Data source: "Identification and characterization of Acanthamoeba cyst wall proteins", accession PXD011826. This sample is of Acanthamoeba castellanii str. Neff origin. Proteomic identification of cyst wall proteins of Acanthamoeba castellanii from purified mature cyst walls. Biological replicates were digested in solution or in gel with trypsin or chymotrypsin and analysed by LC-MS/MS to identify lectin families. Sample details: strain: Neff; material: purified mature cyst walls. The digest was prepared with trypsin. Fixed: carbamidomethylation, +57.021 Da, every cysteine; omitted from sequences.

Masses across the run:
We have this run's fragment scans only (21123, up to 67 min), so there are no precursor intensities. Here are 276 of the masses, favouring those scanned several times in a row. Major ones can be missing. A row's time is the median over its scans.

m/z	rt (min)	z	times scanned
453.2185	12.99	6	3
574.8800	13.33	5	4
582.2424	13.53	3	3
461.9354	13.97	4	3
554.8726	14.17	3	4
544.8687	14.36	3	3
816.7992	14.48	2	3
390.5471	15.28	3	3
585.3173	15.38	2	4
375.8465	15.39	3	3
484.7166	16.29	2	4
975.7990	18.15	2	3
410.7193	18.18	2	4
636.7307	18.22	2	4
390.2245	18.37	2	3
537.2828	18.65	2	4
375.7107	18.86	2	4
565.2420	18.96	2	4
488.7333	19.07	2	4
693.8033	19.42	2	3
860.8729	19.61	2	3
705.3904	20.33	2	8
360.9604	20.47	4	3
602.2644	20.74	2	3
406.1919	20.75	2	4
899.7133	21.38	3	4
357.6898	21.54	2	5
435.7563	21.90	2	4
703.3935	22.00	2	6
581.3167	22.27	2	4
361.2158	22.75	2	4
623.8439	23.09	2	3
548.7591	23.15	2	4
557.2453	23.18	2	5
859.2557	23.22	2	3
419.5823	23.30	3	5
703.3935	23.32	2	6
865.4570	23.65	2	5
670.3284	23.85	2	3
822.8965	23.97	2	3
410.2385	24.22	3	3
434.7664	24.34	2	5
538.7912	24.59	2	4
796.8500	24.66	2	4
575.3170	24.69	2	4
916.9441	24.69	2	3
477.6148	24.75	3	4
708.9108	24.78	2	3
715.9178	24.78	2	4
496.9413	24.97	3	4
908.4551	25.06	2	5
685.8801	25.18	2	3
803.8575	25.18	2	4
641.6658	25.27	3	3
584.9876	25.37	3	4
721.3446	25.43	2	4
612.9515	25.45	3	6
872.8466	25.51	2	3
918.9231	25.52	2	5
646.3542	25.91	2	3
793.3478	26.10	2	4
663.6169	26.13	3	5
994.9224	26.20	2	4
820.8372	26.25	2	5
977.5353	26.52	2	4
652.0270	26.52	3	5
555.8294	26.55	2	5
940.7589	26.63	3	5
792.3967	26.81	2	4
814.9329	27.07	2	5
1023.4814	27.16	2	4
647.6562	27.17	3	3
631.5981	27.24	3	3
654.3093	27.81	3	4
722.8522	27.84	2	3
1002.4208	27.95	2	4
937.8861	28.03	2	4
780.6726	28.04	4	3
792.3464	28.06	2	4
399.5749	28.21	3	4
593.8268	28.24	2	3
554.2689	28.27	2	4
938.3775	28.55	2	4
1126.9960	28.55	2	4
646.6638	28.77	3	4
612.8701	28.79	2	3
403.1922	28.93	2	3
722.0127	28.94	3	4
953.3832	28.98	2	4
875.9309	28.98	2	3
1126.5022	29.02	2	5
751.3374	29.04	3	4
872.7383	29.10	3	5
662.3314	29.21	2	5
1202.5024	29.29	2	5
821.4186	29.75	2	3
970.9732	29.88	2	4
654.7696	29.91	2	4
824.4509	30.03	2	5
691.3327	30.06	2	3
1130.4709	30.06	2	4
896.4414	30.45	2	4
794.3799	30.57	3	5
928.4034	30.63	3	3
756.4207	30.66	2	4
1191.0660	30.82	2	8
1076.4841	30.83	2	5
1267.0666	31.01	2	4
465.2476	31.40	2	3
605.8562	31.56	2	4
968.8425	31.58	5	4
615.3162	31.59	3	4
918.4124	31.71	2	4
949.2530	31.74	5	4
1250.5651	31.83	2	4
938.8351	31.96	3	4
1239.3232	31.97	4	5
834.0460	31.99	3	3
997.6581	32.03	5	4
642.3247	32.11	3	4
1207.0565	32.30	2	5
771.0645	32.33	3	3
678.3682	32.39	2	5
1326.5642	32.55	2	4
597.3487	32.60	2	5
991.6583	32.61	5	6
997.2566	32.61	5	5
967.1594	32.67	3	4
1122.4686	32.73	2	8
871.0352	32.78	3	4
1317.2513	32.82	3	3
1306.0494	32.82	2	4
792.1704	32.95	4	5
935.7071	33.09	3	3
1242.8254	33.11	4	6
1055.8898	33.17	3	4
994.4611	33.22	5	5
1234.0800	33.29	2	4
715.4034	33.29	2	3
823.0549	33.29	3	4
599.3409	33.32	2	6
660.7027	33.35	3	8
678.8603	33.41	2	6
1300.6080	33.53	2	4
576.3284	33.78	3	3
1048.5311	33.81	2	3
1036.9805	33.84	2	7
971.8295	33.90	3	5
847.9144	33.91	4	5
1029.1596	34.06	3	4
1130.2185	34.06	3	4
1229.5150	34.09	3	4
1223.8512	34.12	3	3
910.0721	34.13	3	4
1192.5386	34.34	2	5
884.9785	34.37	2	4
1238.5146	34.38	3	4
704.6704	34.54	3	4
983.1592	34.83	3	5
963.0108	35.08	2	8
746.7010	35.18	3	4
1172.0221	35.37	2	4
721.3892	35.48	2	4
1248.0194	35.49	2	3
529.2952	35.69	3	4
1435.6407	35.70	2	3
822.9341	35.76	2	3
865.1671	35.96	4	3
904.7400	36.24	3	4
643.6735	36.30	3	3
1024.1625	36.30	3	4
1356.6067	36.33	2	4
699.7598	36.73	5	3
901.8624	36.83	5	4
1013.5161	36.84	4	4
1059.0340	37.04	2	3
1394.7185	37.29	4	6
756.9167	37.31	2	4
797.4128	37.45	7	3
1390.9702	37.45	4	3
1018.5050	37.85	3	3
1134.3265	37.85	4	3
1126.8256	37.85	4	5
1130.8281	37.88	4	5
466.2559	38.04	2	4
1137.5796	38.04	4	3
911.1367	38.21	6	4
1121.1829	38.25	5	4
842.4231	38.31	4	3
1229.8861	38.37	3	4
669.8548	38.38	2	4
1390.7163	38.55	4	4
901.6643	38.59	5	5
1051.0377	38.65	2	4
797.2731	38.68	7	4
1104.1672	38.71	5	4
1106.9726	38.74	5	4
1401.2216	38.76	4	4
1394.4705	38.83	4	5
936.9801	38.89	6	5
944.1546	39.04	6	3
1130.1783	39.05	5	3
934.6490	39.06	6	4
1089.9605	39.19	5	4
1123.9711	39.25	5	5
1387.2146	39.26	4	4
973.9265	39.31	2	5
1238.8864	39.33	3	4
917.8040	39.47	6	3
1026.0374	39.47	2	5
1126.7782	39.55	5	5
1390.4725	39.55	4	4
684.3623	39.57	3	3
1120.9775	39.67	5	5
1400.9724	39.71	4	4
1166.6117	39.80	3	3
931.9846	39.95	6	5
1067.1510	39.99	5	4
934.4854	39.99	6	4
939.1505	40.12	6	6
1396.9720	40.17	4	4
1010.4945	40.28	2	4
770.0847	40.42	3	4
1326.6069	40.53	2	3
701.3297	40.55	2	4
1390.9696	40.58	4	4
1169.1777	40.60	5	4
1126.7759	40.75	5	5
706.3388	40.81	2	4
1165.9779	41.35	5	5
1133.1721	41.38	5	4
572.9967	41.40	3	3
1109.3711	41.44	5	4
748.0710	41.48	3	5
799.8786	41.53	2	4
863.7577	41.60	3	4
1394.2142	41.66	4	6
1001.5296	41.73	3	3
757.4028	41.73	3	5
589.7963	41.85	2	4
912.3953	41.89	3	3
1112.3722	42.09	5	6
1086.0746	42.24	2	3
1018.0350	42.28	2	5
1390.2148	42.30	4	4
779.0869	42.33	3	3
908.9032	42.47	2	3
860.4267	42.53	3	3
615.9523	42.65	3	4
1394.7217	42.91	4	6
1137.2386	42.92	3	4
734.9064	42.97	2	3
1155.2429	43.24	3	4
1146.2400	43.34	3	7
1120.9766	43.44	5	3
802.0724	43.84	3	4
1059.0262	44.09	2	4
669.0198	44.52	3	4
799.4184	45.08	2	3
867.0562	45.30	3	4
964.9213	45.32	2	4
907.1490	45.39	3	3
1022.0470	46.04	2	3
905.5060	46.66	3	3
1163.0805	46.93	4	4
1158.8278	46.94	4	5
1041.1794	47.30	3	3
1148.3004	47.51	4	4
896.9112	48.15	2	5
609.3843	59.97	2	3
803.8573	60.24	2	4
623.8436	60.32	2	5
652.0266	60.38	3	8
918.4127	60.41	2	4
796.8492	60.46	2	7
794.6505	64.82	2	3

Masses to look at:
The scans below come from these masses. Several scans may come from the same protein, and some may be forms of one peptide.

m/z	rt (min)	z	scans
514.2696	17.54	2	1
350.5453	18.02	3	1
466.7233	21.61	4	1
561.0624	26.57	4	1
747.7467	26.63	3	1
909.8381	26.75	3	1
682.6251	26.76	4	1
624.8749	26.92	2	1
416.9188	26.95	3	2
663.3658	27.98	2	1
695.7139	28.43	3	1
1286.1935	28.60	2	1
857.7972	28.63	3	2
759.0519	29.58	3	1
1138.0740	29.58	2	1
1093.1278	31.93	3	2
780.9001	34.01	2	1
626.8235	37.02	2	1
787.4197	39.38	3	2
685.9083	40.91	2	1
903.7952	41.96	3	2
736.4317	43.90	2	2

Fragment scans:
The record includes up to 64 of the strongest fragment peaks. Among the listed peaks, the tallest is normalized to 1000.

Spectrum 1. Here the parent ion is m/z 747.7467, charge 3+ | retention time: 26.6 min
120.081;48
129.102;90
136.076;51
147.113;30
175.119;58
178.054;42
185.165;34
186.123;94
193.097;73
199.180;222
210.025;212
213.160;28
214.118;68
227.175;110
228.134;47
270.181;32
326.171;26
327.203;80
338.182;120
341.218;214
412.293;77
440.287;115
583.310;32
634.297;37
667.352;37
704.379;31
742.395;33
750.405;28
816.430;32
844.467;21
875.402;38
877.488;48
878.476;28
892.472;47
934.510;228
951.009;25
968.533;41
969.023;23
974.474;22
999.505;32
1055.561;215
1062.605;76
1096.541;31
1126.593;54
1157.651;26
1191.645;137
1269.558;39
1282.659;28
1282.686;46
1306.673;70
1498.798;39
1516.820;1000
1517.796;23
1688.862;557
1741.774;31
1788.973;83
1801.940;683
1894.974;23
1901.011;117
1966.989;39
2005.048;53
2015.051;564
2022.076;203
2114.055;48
Peaks accounted for:
mz,ion
136.08,imm. Y
175.12,y1
185.17,int. VI-CO
186.12,int. KG
199.18,a2
213.16,int. VI
214.12,int. NV
227.18,b2
228.13,int. IN
270.18,int. VIG
326.17,int. DPI
327.20,int. INV
341.22,b3
412.29,a4
440.29,b4
583.31,int. PIDEK
667.35,y5
816.43,y14²⁺
877.49,y7
892.47,y16-H2O²⁺
934.51,y8
951.01,y17²⁺
1055.56,y19-H2O²⁺
1062.61,y9
1191.65,y10
1306.67,y11
1498.80,y13-H2O
1516.82,y13
1688.86,y15
1801.94,y16
1901.01,y17
2015.05,y18
Peptide call: IINVIGDPIDEKGPIYSNKR (confidence 0.99)
Source protein: ATP synthase subunit beta (ACA1_367940, L8GXZ0)

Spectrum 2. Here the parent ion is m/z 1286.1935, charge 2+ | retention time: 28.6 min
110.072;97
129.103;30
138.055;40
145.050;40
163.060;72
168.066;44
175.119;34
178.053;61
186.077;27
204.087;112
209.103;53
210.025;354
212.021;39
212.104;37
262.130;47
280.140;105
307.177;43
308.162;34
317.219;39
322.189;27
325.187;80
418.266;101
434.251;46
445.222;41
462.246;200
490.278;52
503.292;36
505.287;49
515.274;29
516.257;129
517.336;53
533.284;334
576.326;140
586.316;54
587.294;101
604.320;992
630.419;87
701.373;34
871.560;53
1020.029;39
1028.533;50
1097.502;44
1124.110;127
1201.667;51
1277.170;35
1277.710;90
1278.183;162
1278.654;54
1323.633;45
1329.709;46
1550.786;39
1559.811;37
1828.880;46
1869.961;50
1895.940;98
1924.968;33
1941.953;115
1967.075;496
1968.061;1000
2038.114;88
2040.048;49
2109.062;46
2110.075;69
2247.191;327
Peaks accounted for:
mz,ion
110.07,imm. H
129.10,y1-H2O
209.10,int. HA
212.10,b2
280.14,int. HAA
307.18,b3-H2O
308.16,b3-NH3
317.22,y3
322.19,int. IHA
325.19,b3
418.27,y4
434.25,a4
445.22,b4-NH3
462.25,b4
490.28,int. PIHAA
505.29,a5
515.27,b5-H2O
516.26,b5-NH3
517.34,y5
533.28,b5
576.33,a6
587.29,b6-NH3
604.32,b6
630.42,y6
701.37,b7
871.56,y8
1124.11,y22²⁺
1828.88,b18
1941.95,b19
1968.06,y19
2247.19,y22
Peptide call: NPIHAAPPTLTEQGASDQILVTGIK (confidence 0.99)
Source protein: ATP synthase subunit beta (ACA1_367940, L8GXZ0)

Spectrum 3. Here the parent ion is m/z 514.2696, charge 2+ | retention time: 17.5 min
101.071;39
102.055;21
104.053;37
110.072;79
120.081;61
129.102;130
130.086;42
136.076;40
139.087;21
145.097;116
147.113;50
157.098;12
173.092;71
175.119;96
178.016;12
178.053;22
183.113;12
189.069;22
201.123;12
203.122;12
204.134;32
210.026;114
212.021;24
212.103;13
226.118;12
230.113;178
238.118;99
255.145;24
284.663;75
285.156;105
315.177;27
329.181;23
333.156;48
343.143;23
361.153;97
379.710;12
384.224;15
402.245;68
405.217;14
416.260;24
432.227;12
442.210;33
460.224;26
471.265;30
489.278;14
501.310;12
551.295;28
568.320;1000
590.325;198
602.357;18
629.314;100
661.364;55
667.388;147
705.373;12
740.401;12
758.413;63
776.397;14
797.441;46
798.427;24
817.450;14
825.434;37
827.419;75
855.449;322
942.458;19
Peaks accounted for:
mz,ion
104.05,imm. M
145.10,a2
173.09,b2
175.12,y1
189.07,int. GM
212.10,b3-H2O
226.12,int. PGA
230.11,b3
255.15,y2-NH3
284.66,y6²⁺
333.16,a4
343.14,b4-H2O
361.15,b4
432.23,a5
442.21,b5-H2O
460.22,b5
471.27,y5
551.30,y6-NH3
568.32,y6
667.39,y7
798.43,y8
855.45,y9
Peptide call: TAGMVPGAAPR (confidence 0.99)
Source protein: Uncharacterized protein (ACA1_095640, L8GJ86)

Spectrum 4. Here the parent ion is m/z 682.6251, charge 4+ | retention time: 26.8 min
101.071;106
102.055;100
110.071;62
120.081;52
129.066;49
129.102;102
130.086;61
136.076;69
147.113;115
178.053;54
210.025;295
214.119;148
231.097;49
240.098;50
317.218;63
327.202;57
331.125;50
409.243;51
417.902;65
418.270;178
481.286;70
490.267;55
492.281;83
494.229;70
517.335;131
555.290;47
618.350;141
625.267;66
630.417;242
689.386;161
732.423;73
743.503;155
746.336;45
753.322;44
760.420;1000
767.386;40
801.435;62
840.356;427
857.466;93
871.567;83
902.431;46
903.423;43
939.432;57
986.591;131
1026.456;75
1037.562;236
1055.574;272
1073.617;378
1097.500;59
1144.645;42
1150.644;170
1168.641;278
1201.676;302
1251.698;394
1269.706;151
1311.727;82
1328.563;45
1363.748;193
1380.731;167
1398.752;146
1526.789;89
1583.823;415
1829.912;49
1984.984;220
Relative to scan 2, this peptide measures about 156.10 Da heavier. Shared peaks include that scan's y3, y4, y5, y6 and y8. Shifted by that mass: that scan's b3 to 481.29 (b4 here), b4 to 618.35 (b5 here), b5 to 689.39 (b6 here), b6 to 760.42 (b7 here), b7 to 857.47 (b8 here).
Peaks accounted for:
mz,ion
101.07,imm. Q
102.06,imm. E
110.07,imm. H
129.07,int. GA
129.10,y1-H2O
130.09,y1-NH3
147.11,y1
231.10,int. TE
317.22,y3
331.13,int. SDQ
409.24,int. PPTL
418.27,y4
481.29,b4
517.34,y5
618.35,b5
630.42,y6
689.39,b6
732.42,a7
743.50,y7
760.42,b7
857.47,b8
871.57,y8
986.59,y9
1037.56,b10-H2O
1055.57,b10
1073.62,y10
1144.65,y11
1150.64,b11-H2O
1168.64,b11
1201.68,y12
1251.70,b12-H2O
1269.71,b12
1311.73,y13-H2O
1380.73,b13-H2O
1398.75,b13
1526.79,b14
1583.82,b15
1984.98,b19
Peptide call: RNPIHAAPPTLTEQGASDQILVTGIK (confidence 0.99)
Source protein: ATP synthase subunit beta (ACA1_367940, L8GXZ0)

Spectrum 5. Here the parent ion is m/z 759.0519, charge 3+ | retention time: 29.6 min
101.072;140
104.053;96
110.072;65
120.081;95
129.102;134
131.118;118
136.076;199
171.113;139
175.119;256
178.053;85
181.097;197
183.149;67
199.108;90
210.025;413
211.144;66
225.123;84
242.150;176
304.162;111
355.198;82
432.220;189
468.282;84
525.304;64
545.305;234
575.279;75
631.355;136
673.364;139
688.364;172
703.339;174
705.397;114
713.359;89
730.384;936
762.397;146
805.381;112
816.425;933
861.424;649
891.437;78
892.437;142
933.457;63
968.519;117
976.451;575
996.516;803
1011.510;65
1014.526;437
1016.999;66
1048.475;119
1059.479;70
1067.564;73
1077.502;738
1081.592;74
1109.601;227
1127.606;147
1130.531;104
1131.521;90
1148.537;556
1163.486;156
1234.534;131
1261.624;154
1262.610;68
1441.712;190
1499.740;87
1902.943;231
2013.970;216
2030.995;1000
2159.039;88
Peaks accounted for:
mz,ion
101.07,imm. Q
104.05,imm. M
136.08,imm. Y
171.11,int. AV
175.12,y1
181.10,int. PT-H2O
183.15,a2
199.11,int. PT
211.14,b2
242.15,int. QL
304.16,y2
355.20,int. PSAV
432.22,y3
468.28,b5
525.30,b6
545.31,y4
575.28,int. PSAVGY
673.36,y5
688.36,b7
713.36,y6-NH3
730.38,y6
816.43,b8
861.42,y7
976.45,y8
996.52,b10-H2O
1014.53,b10
1077.50,y9
1109.60,b11-H2O
1127.61,b11
1130.53,y10-H2O
1131.52,y10-NH3
1148.54,y10
1261.62,y11
1441.71,y13-H2O
Peptide call: IPSAVGYQPTLATDMGQLQER (confidence 0.99)
Source protein: ATP synthase subunit beta (ACA1_367940, L8GXZ0)

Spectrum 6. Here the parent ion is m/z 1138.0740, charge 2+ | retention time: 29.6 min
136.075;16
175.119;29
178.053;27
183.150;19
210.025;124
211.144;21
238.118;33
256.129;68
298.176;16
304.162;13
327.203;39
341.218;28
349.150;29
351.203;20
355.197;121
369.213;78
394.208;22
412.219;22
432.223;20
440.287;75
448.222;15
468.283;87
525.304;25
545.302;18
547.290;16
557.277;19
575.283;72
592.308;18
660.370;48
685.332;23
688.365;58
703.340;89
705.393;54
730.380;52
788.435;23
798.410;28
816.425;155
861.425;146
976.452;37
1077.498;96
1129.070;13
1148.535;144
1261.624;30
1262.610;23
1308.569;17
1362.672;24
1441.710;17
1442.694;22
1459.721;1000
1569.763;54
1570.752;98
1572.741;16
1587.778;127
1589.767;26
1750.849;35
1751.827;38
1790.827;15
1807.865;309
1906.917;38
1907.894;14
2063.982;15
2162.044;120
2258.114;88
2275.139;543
Same neutral mass as scan 5, at another charge and at about the same time. Recurring here: scan 5's y3, y4, y6, y7, y8, y9, y10 and y11.
Peaks accounted for:
mz,ion
136.08,imm. Y
175.12,y1
183.15,a2
211.14,b2
238.12,int. PSA-H2O
256.13,int. PSA
298.18,b3
304.16,y2
341.22,a4
349.15,int. GYQ
351.20,b4-H2O
355.20,int. PSAV
369.21,b4
412.22,int. PSAVG
432.22,y3
440.29,a5
448.22,int. VGYQ
468.28,b5
525.30,b6
545.30,y4
575.28,int. PSAVGY
660.37,a7
688.37,b7
730.38,y6
788.44,a8
798.41,b8-H2O
816.43,b8
861.43,y7
976.45,y8
1077.50,y9
1129.07,p-H2O²⁺
1148.54,y10
1261.62,y11
1362.67,y12
1441.71,y13-H2O
1442.69,y13-NH3
1459.72,y13
1569.76,y14-H2O
1570.75,y14-NH3
1587.78,y14
1750.85,y15
1790.83,y16-NH3
1807.87,y16
1906.92,y17
2162.04,y20
2275.14,p
Peptide call: IPSAVGYQPTLATDMGQLQER (confidence 0.99)
Source protein: ATP synthase subunit beta (ACA1_367940, L8GXZ0)

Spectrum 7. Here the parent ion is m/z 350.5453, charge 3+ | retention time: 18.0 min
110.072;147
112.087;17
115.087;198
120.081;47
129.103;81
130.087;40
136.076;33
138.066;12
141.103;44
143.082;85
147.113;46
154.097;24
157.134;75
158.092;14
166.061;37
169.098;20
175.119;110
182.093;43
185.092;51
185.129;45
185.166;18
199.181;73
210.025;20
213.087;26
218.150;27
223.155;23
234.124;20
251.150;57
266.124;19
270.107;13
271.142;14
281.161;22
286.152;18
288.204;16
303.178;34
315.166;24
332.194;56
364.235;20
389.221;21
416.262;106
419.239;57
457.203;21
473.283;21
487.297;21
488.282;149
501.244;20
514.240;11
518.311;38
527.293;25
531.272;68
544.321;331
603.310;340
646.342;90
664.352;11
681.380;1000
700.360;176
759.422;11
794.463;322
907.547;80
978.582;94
Peaks accounted for:
mz,ion
110.07,imm. H
112.09,imm. R-NH3
115.09,a2
143.08,b2
157.13,int. AI-CO
158.09,y1-NH3
175.12,y1
185.13,int. AI
223.16,int. IH-CO
251.15,int. IH
266.12,int. HQ
286.15,y2-NH3
303.18,y2
364.24,int. IIH
389.22,y6-NH3²⁺
416.26,y3
527.29,y4-NH3
544.32,y4
664.35,y5-NH3
681.38,y5
794.46,y6
907.55,y7
978.58,y8
Peptide call: AAIIHQLQR (confidence 0.99)
Source protein: Uncharacterized protein (ACA1_138800, L8GN83)

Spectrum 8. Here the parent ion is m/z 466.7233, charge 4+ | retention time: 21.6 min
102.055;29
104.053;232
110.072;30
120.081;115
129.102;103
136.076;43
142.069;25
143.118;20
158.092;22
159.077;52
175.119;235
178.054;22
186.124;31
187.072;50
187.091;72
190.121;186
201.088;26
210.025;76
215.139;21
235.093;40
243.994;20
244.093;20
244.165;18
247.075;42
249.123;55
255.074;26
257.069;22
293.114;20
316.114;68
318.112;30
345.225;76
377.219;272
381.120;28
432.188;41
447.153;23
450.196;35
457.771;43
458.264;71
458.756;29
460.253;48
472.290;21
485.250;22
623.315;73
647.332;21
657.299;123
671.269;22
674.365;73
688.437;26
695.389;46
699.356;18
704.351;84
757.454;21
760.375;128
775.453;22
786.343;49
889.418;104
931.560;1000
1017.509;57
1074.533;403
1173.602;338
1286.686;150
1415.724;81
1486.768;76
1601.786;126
Peaks accounted for:
mz,ion
102.06,imm. E
104.05,imm. M
110.07,imm. H
136.08,imm. Y
158.09,y1-NH3
159.08,int. DA-CO
175.12,y1
186.12,int. GK
187.07,int. DA
201.09,int. AE
235.09,a2
247.08,int. MD
316.11,int. DAE
318.11,int. MDA
345.23,y3
447.15,int. MDAE
460.25,y4
623.32,y5
699.36,y12-H2O²⁺
760.38,y6
889.42,y7
1017.51,y8
1074.53,y9
1173.60,y10
1286.69,y11
1415.72,y12
1486.77,y13
1601.79,y14
Peptide call: MMDAEIVGKEHYDVAR (confidence 0.99)
Source protein: ATP synthase subunit beta (ACA1_367940, L8GXZ0)

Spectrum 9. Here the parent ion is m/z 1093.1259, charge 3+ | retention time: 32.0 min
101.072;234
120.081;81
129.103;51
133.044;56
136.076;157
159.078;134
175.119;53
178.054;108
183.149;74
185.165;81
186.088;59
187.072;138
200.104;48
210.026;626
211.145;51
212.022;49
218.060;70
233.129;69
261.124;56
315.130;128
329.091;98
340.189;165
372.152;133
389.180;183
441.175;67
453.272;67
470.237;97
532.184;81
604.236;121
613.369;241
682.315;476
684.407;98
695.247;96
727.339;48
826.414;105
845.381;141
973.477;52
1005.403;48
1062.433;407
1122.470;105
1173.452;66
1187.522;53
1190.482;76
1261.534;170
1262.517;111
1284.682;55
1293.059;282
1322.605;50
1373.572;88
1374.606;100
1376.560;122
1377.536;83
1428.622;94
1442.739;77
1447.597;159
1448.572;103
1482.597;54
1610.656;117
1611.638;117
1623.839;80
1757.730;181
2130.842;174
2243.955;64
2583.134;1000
Peaks accounted for:
mz,ion
101.07,imm. Q
120.08,imm. F
129.10,y1-H2O
133.04,imm. C(cam)
136.08,imm. Y
159.08,a2
183.15,int. PI-CO
186.09,int. QG
187.07,b2
200.10,int. AQ
211.15,int. PI
218.06,int. GC
233.13,int. YP-CO
261.12,int. YP
315.13,b3
340.19,int. PIE
372.15,b4
453.27,int. PIEL
470.24,y4
532.18,b5
682.32,y6
695.25,b6
845.38,y7
1005.40,y8
1062.43,y9
1122.47,y20²⁺
1190.48,y10
1261.53,y11
1376.56,y12
1447.60,y13
1610.66,y14
1757.73,y15
2243.96,y20
2583.13,y23
Peptide call: DAQGCYPIELGCGVFYADAQGCYPDEHGK (confidence 0.75); or other (confidence 0.25)

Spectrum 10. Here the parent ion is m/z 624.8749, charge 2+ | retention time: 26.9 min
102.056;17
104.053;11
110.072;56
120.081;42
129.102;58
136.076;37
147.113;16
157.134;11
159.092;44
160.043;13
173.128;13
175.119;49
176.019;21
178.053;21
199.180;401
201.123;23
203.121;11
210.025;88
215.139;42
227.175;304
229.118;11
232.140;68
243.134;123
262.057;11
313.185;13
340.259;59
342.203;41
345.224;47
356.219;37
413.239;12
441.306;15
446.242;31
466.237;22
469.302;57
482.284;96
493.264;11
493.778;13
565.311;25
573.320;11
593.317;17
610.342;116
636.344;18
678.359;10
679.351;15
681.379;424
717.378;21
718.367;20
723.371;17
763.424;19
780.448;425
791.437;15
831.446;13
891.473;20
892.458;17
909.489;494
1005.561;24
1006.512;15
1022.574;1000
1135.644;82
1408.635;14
Peaks accounted for:
mz,ion
102.06,imm. E
110.07,imm. H
175.12,y1
199.18,a2
201.12,int. EV-CO
215.14,int. LE-CO
227.18,b2
229.12,int. EV
232.14,y2
243.13,int. LE
340.26,b3
342.20,int. LEV
345.22,y3
356.22,int. ILE
413.24,int. LEVA
441.31,a4
446.24,y8-H2O²⁺
469.30,b4
482.28,y4
593.32,y5-NH3
610.34,y5
681.38,y6
763.42,y7-NH3
780.45,y7
891.47,y8-H2O
892.46,y8-NH3
909.49,y8
1022.57,y9
Peptide call: LILEVAQHLGR (confidence 0.99)
Source protein: ATP synthase subunit beta (ACA1_367940, L8GXZ0)

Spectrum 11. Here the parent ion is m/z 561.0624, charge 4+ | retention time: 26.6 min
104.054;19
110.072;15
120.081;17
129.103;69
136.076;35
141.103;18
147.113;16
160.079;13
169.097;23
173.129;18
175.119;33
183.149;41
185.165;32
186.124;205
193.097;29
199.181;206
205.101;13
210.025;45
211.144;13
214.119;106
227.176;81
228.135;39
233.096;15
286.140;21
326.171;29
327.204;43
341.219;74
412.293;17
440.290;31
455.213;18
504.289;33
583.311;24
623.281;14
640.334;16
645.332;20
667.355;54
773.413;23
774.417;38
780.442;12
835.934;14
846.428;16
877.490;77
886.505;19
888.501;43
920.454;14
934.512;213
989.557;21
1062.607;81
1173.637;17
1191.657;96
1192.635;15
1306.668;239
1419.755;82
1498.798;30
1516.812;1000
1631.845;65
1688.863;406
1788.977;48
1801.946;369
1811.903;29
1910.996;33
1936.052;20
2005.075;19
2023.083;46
The same neutral mass as scan 1, at another charge and at about the same time. Shared peaks include that scan's y7, y8, y9, y10, y11, y13, y15 and y16.
Peaks accounted for:
mz,ion
136.08,imm. Y
175.12,y1
183.15,int. PI-CO
186.12,int. KG
199.18,a2
211.14,int. PI
214.12,int. NV
227.18,b2
228.14,int. IN
286.14,int. IGD
326.17,int. DPI
327.20,int. INV
341.22,b3
412.29,a4
440.29,b4
455.21,int. PIDE
504.29,y4
583.31,int. PIDEK
640.33,int. PIDEKG
645.33,y11-NH3²⁺
667.36,y5
780.44,y6
835.93,y15-H2O²⁺
877.49,y7
934.51,y8
1062.61,y9
1173.64,y10-H2O
1191.66,y10
1306.67,y11
1419.76,y12
1498.80,y13-H2O
1516.81,y13
1631.85,y14
1688.86,y15
1801.95,y16
Peptide call: IINVIGDPIDEKGPIYSNKR (confidence 0.99)
Source protein: ATP synthase subunit beta (ACA1_367940, L8GXZ0)

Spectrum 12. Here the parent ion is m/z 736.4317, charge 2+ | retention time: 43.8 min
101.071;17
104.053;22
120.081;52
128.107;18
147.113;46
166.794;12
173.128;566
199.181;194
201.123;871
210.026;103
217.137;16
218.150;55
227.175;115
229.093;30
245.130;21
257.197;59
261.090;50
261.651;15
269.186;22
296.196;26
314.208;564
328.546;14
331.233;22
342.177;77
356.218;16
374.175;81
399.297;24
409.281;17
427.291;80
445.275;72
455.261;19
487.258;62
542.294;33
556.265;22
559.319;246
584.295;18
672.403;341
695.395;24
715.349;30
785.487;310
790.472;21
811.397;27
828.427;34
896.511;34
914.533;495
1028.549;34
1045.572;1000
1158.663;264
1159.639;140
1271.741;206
Peaks accounted for:
mz,ion
104.05,imm. M
147.11,y1
173.13,a2
199.18,int. LI-CO
201.12,b2
217.14,int. IM-CO
218.15,y2
227.18,int. LI
229.09,int. NN
245.13,int. IM
261.09,int. ME
296.20,b3-H2O
314.21,b3
331.23,y3
342.18,int. INN
356.22,int. ELI
374.18,int. IME
399.30,a4
409.28,b4-H2O
427.29,b4
445.28,y4
455.26,int. LINN
487.26,int. LIME
542.29,y5-NH3
559.32,y5
672.40,y6
785.49,y7
896.51,y8-H2O
914.53,y8
1028.55,y9-NH3
1045.57,y9
1158.66,y10
1271.74,y11
Peptide call: TVLIMELINNIAK (confidence 0.99)
Source protein: ATP synthase subunit beta (ACA1_367940, L8GXZ0)

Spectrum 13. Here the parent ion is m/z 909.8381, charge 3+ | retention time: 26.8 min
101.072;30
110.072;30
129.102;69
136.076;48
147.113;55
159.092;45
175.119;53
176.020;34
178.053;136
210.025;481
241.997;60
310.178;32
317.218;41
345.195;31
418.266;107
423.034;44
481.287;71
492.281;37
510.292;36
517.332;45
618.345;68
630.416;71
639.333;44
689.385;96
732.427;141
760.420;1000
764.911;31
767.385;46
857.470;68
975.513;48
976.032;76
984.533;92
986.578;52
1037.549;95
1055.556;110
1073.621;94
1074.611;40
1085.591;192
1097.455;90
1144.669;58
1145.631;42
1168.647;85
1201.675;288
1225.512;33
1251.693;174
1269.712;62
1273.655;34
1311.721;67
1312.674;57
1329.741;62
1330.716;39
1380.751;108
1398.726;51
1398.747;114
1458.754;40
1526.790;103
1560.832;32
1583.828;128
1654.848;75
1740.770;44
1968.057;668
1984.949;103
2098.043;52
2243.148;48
The same neutral mass as scan 4, at another charge and at about the same time. The peaks in common include that scan's y3, y4, y5, y6, y9, y10, y11 and y12.
Peaks accounted for:
mz,ion
101.07,imm. Q
110.07,imm. H
129.10,y1-H2O
147.11,y1
317.22,y3
345.20,b6²⁺
418.27,y4
481.29,b4
510.29,int. PPTLT
517.33,y5
618.35,b5
630.42,y6
639.33,int. PPTLTE
689.39,b6
732.43,a7
760.42,b7
857.47,b8
975.51,y19-H2O²⁺
976.03,y19-NH3²⁺
984.53,y19²⁺
986.58,y9
1037.55,b10-H2O
1055.56,b10
1073.62,y10
1144.67,y11
1168.65,b11
1201.68,y12
1251.69,b12-H2O
1269.71,b12
1311.72,y13-H2O
1329.74,y13
1380.75,b13-H2O
1398.75,b13
1458.75,y14
1526.79,b14
1583.83,b15
1654.85,b16
1968.06,y19
1984.95,b19
2098.04,b20
Peptide call: RNPIHAAPPTLTEQGASDQILVTGIK (confidence 0.90)
Source protein: ATP synthase subunit beta (ACA1_367940, L8GXZ0)

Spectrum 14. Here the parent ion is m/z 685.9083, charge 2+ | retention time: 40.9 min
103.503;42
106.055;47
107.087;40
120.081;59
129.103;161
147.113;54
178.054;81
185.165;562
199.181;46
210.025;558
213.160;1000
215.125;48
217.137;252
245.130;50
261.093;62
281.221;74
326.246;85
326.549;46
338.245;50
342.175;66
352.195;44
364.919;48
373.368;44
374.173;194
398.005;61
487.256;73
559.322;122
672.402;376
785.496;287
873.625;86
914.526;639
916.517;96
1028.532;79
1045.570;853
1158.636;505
Relative to scan 12, the neutral mass is about 101.05 Da lighter. Recurring here: scan 12's y1, y5, y6, y7, y8 and y9. Moved by the same mass: scan 12's b3 to 213.16 (b2 here), b4 to 326.25 (b3 here).
Peaks accounted for:
mz,ion
129.10,y1-H2O
147.11,y1
185.17,a2
213.16,b2
217.14,int. IM-CO
245.13,int. IM
326.25,b3
342.18,int. INN
374.17,int. IME
487.26,int. LIME
559.32,y5
672.40,y6
785.50,y7
914.53,y8
1028.53,y9-NH3
1045.57,y9
1158.64,y10
Peptide call: VLIMELINNIAK (confidence 0.99)
Source protein: ATP synthase subunit beta (ACA1_367940, L8GXZ0)

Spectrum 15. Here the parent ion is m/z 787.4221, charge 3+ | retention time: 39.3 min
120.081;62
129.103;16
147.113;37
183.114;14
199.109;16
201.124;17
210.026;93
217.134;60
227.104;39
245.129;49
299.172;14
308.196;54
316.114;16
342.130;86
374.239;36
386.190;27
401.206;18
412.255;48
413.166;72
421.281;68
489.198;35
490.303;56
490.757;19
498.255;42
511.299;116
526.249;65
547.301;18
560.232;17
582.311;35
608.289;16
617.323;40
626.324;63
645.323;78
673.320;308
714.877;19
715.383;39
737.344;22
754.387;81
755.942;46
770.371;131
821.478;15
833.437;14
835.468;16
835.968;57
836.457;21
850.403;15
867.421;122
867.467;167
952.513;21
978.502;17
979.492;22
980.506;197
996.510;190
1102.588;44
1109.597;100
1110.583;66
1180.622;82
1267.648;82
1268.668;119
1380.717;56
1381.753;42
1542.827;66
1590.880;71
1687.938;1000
Peaks accounted for:
mz,ion
120.08,imm. F
129.10,y1-H2O
147.11,y1
183.11,int. LS-H2O
199.11,int. PE-CO
201.12,int. LS
217.13,a2
227.10,int. PE
245.13,b2
308.20,int. LPP
316.11,int. EDA
342.13,int. PED
374.24,y3
401.21,int. SALE
413.17,int. PEDA
421.28,int. LPPI
489.20,b4
511.30,y4
526.25,int. PEDAL
560.23,b5
582.31,y10-NH3²⁺
626.32,y5
645.32,a6
673.32,b6
754.39,y6
770.37,b7
835.47,y15-H2O²⁺
835.97,y15-NH3²⁺
867.42,b8
867.47,y7
952.51,a9
978.50,y8-H2O
979.49,y8-NH3
980.51,b9
996.51,y8
1109.60,y9
1180.62,b11
1267.65,y11
1590.88,y14
1687.94,y15
Peptide call: FPEDALPPILSALEIQDHNIK (confidence 0.99)
Source protein: ATP synthase subunit beta (ACA1_367940, L8GXZ0)

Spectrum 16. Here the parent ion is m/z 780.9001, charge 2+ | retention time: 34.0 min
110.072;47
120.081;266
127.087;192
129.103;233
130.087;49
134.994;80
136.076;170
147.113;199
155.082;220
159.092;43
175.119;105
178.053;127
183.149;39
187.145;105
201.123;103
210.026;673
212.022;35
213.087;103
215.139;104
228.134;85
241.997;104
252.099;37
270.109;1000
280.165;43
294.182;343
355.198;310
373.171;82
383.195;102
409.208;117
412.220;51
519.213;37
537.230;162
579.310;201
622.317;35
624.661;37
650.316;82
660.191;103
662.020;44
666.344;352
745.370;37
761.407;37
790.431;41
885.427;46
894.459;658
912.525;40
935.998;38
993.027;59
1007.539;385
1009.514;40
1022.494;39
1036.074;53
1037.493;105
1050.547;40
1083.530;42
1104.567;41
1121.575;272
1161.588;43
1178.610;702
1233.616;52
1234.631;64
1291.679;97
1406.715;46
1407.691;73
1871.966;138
Peaks accounted for:
mz,ion
120.08,imm. F
127.09,a2
129.10,y1-H2O
130.09,y1-NH3
147.11,y1
155.08,b2
201.12,int. IS
213.09,int. PD
228.13,int. NL
252.10,b3-H2O
270.11,b3
294.18,y2
355.20,a4
373.17,int. DISG
383.20,b4
409.21,y3
537.23,b6-NH3
579.31,y5
650.32,b7-NH3
666.34,y6
894.46,y8
1007.54,y9
1104.57,y10-NH3
1121.58,y10
1161.59,y11-NH3
1178.61,y11
1291.68,y12
1406.72,y13
Peptide call: GPDLGNLDISGLDFK (confidence 0.99)
Source protein: Uncharacterized protein (ACA1_095640, L8GJ86)

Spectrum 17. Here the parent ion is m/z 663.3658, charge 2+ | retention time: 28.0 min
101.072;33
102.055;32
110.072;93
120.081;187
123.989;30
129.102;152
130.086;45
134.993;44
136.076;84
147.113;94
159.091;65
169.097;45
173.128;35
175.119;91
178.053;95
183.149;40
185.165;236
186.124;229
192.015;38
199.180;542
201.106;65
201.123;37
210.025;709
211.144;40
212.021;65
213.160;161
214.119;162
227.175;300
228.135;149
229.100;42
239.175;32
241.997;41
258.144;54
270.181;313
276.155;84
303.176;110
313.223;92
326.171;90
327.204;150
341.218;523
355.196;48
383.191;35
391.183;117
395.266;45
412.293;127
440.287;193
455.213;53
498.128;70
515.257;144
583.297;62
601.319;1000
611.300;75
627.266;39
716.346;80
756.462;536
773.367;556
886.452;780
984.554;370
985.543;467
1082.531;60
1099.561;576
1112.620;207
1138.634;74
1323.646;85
Compared with scan 1, this peptide measures about 915.50 Da lighter. The peaks in common include scan 1's b2, b3 and b4. Shifted by that mass: scan 1's y13 to 601.32 (y5 here), y15 to 773.37 (y7 here), y16 to 886.45 (y8 here), y18 to 1099.56 (y10 here).
Peaks accounted for:
mz,ion
102.06,imm. E
129.10,y1-H2O
130.09,y1-NH3
147.11,y1
183.15,int. PI-CO
185.17,int. VI-CO
186.12,int. NV-CO
199.18,a2
211.14,int. PI
213.16,int. VI
214.12,int. NV
227.18,b2
228.14,int. IN
258.14,y2-H2O
270.18,int. VIG
276.16,y2
313.22,a3
326.17,int. DPI
327.20,int. INV
341.22,b3
383.19,int. IGDP
391.18,y3
412.29,a4
440.29,b4
455.21,int. PIDE
601.32,y5
716.35,y6
773.37,y7
886.45,y8
1082.53,y10-NH3
1099.56,y10
Peptide call: IINVIGDPIDEK (confidence 0.90)
Source protein: ATP synthase subunit beta (ACA1_367940, L8GXZ0)

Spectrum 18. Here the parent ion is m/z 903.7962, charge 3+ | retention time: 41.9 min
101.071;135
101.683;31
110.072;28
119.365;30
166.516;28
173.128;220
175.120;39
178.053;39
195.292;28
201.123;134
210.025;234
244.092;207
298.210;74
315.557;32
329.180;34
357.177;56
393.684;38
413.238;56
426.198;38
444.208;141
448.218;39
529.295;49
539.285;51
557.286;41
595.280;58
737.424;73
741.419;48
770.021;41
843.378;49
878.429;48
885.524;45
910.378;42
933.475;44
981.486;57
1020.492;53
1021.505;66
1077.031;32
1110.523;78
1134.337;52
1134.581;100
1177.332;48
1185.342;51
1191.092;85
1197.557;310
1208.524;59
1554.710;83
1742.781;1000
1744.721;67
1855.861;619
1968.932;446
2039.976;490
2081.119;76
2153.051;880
Peaks accounted for:
mz,ion
101.07,imm. Q
173.13,a2
175.12,y1
201.12,b2
244.09,int. QD
298.21,int. IIA
329.18,b3
413.24,int. DIIA
426.20,b4-H2O
444.21,b4
529.30,a5
539.29,b5-H2O
557.29,b5
737.42,y6
741.42,b7
843.38,y14²⁺
981.49,y8
1020.49,y18²⁺
1077.03,y19²⁺
1110.52,y9
1191.09,y21²⁺
1197.56,y10
1554.71,y13
1742.78,y15
1855.86,y16
1968.93,y17
2039.98,y18
2153.05,y19
Peptide call: SLQDIIAILGMDELSEEDKATVYR (confidence 0.99)
Source protein: ATP synthase subunit beta (ACA1_367940, L8GXZ0)

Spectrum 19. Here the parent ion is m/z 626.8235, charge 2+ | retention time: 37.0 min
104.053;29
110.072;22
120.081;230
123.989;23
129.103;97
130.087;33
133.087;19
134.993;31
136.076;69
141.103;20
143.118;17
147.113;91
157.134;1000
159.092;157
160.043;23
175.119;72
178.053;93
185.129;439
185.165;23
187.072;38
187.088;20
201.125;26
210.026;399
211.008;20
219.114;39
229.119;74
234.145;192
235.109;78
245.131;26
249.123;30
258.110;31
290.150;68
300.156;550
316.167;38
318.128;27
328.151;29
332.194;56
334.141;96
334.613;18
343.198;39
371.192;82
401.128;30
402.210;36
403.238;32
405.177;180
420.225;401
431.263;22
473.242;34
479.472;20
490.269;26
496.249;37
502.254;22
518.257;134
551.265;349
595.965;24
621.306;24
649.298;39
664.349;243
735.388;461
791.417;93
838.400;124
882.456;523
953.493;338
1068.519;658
Peaks accounted for:
mz,ion
104.05,imm. M
120.08,imm. F
129.10,y1-H2O
130.09,y1-NH3
147.11,y1
157.13,a2
159.09,imm. W
185.13,b2
187.07,int. DA
201.13,int. LD-CO
219.11,int. AF
229.12,int. LD
234.15,y2
245.13,int. LM
290.15,int. AFA
300.16,b3
316.17,int. ALM
318.13,int. MW
332.19,int. FAL
334.14,int. DAF
343.20,a4
371.19,b4
402.21,y3-H2O
405.18,int. DAFA
420.23,y3
490.27,a5
518.26,b5
551.27,y4
664.35,y5
735.39,y6
882.46,y7
953.49,y8
1068.52,y9
Peptide call: ALDAFALMWSK (confidence 0.99)
Source protein: CBS domain containing protein (ACA1_252570, L8HAN6)

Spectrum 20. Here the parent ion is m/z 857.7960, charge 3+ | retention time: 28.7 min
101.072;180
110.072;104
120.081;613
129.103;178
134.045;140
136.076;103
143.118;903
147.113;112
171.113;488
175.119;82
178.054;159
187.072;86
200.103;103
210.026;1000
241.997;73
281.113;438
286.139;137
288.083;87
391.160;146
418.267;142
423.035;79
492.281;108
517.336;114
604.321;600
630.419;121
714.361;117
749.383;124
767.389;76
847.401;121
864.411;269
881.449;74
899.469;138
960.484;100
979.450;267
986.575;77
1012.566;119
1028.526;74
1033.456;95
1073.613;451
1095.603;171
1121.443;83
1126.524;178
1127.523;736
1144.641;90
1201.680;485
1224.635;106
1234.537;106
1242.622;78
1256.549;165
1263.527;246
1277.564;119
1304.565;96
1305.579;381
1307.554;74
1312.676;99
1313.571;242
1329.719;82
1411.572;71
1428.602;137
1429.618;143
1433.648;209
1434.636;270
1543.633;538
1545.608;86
Same neutral mass as scan 2, in a different charge state and at about the same time. Shared peaks include that scan's b6, y4, y5 and y6.
Peaks accounted for:
mz,ion
101.07,imm. Q
110.07,imm. H
129.10,y1-H2O
147.11,y1
418.27,y4
517.34,y5
604.32,b6
630.42,y6
714.36,b14²⁺
881.45,b9-H2O
899.47,b9
986.58,y9
1012.57,b10
1073.61,y10
1095.60,b11-H2O
1144.64,y11
1201.68,y12
1224.64,b12-H2O
1329.72,y13
Peptide call: NPIHAAPPTLTEQGASDQILVTGIK (confidence 0.99)
Source protein: ATP synthase subunit beta (ACA1_367940, L8GXZ0)

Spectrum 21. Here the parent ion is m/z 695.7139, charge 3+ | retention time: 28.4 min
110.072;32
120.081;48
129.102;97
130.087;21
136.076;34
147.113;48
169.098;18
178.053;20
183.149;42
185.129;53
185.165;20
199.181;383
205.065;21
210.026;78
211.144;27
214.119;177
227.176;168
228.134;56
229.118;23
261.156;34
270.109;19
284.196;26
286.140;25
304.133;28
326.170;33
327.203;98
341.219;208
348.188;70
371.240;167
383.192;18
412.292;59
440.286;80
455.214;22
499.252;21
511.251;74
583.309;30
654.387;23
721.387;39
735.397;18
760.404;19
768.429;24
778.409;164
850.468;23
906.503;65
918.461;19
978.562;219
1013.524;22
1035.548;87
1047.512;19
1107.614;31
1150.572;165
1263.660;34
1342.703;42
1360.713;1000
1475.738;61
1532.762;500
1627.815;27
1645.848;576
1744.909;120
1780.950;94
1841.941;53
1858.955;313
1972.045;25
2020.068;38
Relative to scan 1, the neutral mass is about 156.10 Da lighter. Recurring here: that scan's b2, b3 and b4. Moved by the same mass: that scan's y5 to 511.25 (y4 here), y7 to 721.39 (y6 here), y8 to 778.41 (y7 here), y9 to 906.50 (y8 here), y10 to 1035.55 (y9 here).
Peaks accounted for:
mz,ion
129.10,y1-H2O
130.09,y1-NH3
136.08,imm. Y
147.11,y1
183.15,int. PI-CO
199.18,a2
211.14,int. PI
214.12,int. NV
227.18,b2
228.13,int. IN
229.12,int. ID
261.16,y2
270.11,int. GDP
286.14,int. IGD
326.17,int. DPI
327.20,int. INV
341.22,b3
348.19,y3
383.19,int. IGDP
412.29,a4
440.29,b4
455.21,int. PIDE
511.25,y4
583.31,int. PIDEK
721.39,y6
760.40,y7-H2O
778.41,y7
906.50,y8
1035.55,y9
1150.57,y10
1263.66,y11
1342.70,y12-H2O
1360.71,y12
1475.74,y13
1532.76,y14
1645.85,y15
1744.91,y16
1841.94,y17-NH3
1858.96,y17
1972.05,y18
Peptide call: IINVIGDPIDEKGPIYSNK (confidence 0.99)
Source protein: ATP synthase subunit beta (ACA1_367940, L8GXZ0)

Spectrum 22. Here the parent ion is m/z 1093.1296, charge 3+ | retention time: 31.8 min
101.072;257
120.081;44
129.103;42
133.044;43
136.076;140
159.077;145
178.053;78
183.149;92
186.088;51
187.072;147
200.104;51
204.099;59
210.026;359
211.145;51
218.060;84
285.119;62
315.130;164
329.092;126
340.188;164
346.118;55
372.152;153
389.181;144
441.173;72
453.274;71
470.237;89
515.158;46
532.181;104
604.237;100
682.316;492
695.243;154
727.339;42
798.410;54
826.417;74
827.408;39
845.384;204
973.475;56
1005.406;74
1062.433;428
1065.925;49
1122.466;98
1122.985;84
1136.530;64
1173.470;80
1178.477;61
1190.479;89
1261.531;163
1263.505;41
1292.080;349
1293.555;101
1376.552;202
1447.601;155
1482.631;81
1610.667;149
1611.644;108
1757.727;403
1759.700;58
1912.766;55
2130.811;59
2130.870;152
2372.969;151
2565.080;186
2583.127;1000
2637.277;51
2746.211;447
Peaks accounted for:
mz,ion
101.07,imm. Q
120.08,imm. F
129.10,y1-H2O
133.04,imm. C(cam)
136.08,imm. Y
159.08,a2
183.15,int. PI-CO
186.09,int. QG
187.07,b2
200.10,int. AQ
211.15,int. PI
218.06,int. GC
315.13,b3
340.19,int. PIE
346.12,int. QGC
372.15,b4
453.27,int. PIEL
470.24,y4
515.16,b5-NH3
532.18,b5
682.32,y6
695.24,b6
845.38,y7
1005.41,y8
1062.43,y9
1065.93,y19²⁺
1122.47,y20²⁺
1173.47,y10-NH3
1178.48,y21-NH3²⁺
1190.48,y10
1261.53,y11
1292.08,y23²⁺
1376.55,y12
1447.60,y13
1610.67,y14
1757.73,y15
2130.87,y19
2372.97,y21
2565.08,y23-H2O
2583.13,y23
2746.21,y24
Peptide call: DAQGCYPIELGCGVFYADAQGCYPDEHGK (confidence 0.75); or other (confidence 0.25)

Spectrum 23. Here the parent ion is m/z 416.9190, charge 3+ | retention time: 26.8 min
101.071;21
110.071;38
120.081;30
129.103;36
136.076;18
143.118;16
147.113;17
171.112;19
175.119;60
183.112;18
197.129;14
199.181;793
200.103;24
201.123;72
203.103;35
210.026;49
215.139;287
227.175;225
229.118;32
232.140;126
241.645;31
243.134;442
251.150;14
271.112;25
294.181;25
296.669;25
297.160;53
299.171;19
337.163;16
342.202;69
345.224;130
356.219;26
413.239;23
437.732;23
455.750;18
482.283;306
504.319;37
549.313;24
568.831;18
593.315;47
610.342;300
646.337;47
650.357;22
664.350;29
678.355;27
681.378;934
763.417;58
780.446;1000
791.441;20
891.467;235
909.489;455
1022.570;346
Same neutral mass as scan 10, in a different charge state and at about the same time. Recurring here: that scan's y2, y3, y4, y5, y6, y7, y8 and y9.
Peaks accounted for:
mz,ion
101.07,imm. Q
110.07,imm. H
143.12,int. VA-CO
171.11,int. VA
175.12,y1
199.18,a2
200.10,int. AQ
201.12,int. EV-CO
215.14,int. LE-CO
227.18,b2
229.12,int. EV
232.14,y2
241.65,y4²⁺
243.13,int. LE
251.15,int. HL
297.16,y5-NH3²⁺
299.17,int. VAQ
337.16,int. AQH
342.20,int. LEV
345.22,y3
356.22,int. ILE
413.24,int. LEVA
482.28,y4
593.32,y5-NH3
610.34,y5
664.35,y6-NH3
681.38,y6
763.42,y7-NH3
780.45,y7
909.49,y8
1022.57,y9
Peptide call: LILEVAQHLGR (confidence 0.99)
Source protein: ATP synthase subunit beta (ACA1_367940, L8GXZ0)

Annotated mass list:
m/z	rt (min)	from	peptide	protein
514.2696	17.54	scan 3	TAGMVPGAAPR	Uncharacterized protein (L8GJ86)
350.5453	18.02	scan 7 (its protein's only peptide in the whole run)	AAIIHQLQR	Uncharacterized protein (L8GN83) (rests on one peptide)
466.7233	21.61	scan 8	MMDAEIVGKEHYDVAR	ATP synthase subunit beta (L8GXZ0)
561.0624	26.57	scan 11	IINVIGDPIDEKGPIYSNKR	ATP synthase subunit beta (L8GXZ0)
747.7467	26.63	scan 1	IINVIGDPIDEKGPIYSNKR	ATP synthase subunit beta (L8GXZ0)
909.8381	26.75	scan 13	RNPIHAAPPTLTEQGASDQILVTGIK	ATP synthase subunit beta (L8GXZ0)
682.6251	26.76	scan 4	RNPIHAAPPTLTEQGASDQILVTGIK	ATP synthase subunit beta (L8GXZ0)
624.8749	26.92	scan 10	LILEVAQHLGR	ATP synthase subunit beta (L8GXZ0)
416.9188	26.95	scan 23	LILEVAQHLGR	ATP synthase subunit beta (L8GXZ0)
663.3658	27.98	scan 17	IINVIGDPIDEK	ATP synthase subunit beta (L8GXZ0)
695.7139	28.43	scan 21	IINVIGDPIDEKGPIYSNK	ATP synthase subunit beta (L8GXZ0)
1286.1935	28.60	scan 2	NPIHAAPPTLTEQGASDQILVTGIK	ATP synthase subunit beta (L8GXZ0)
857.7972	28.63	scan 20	NPIHAAPPTLTEQGASDQILVTGIK	ATP synthase subunit beta (L8GXZ0)
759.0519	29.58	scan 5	IPSAVGYQPTLATDMGQLQER	ATP synthase subunit beta (L8GXZ0)
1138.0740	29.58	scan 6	IPSAVGYQPTLATDMGQLQER	ATP synthase subunit beta (L8GXZ0)
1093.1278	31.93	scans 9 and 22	DAQGCYPIELGCGVFYADAQGCYPDEHGK (uncertain)	-
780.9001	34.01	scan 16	GPDLGNLDISGLDFK	Uncharacterized protein (L8GJ86)
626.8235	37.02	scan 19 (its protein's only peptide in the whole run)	ALDAFALMWSK	CBS domain containing protein (L8HAN6) (rests on one peptide)
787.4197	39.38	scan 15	FPEDALPPILSALEIQDHNIK	ATP synthase subunit beta (L8GXZ0)
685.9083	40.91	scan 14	VLIMELINNIAK	ATP synthase subunit beta (L8GXZ0)
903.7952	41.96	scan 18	SLQDIIAILGMDELSEEDKATVYR	ATP synthase subunit beta (L8GXZ0)
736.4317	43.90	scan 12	TVLIMELINNIAK	ATP synthase subunit beta (L8GXZ0)

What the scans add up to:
- Scans 1, 2, 4, 5, 6, 8, 10, 11, 12, 13, 14, 15, 17, 18, 20, 21 and 23: 12 peptides of ATP synthase subunit beta (ACA1_367940, L8GXZ0). These scans cover residues 89-120, 159-203, 228-240, 345-365, 427-442 and 453-476 of its 681 residues.
- Scans 3 and 16: 2 peptides of Uncharacterized protein (ACA1_095640, L8GJ86). These scans cover residues 92-117 of its 120 residues.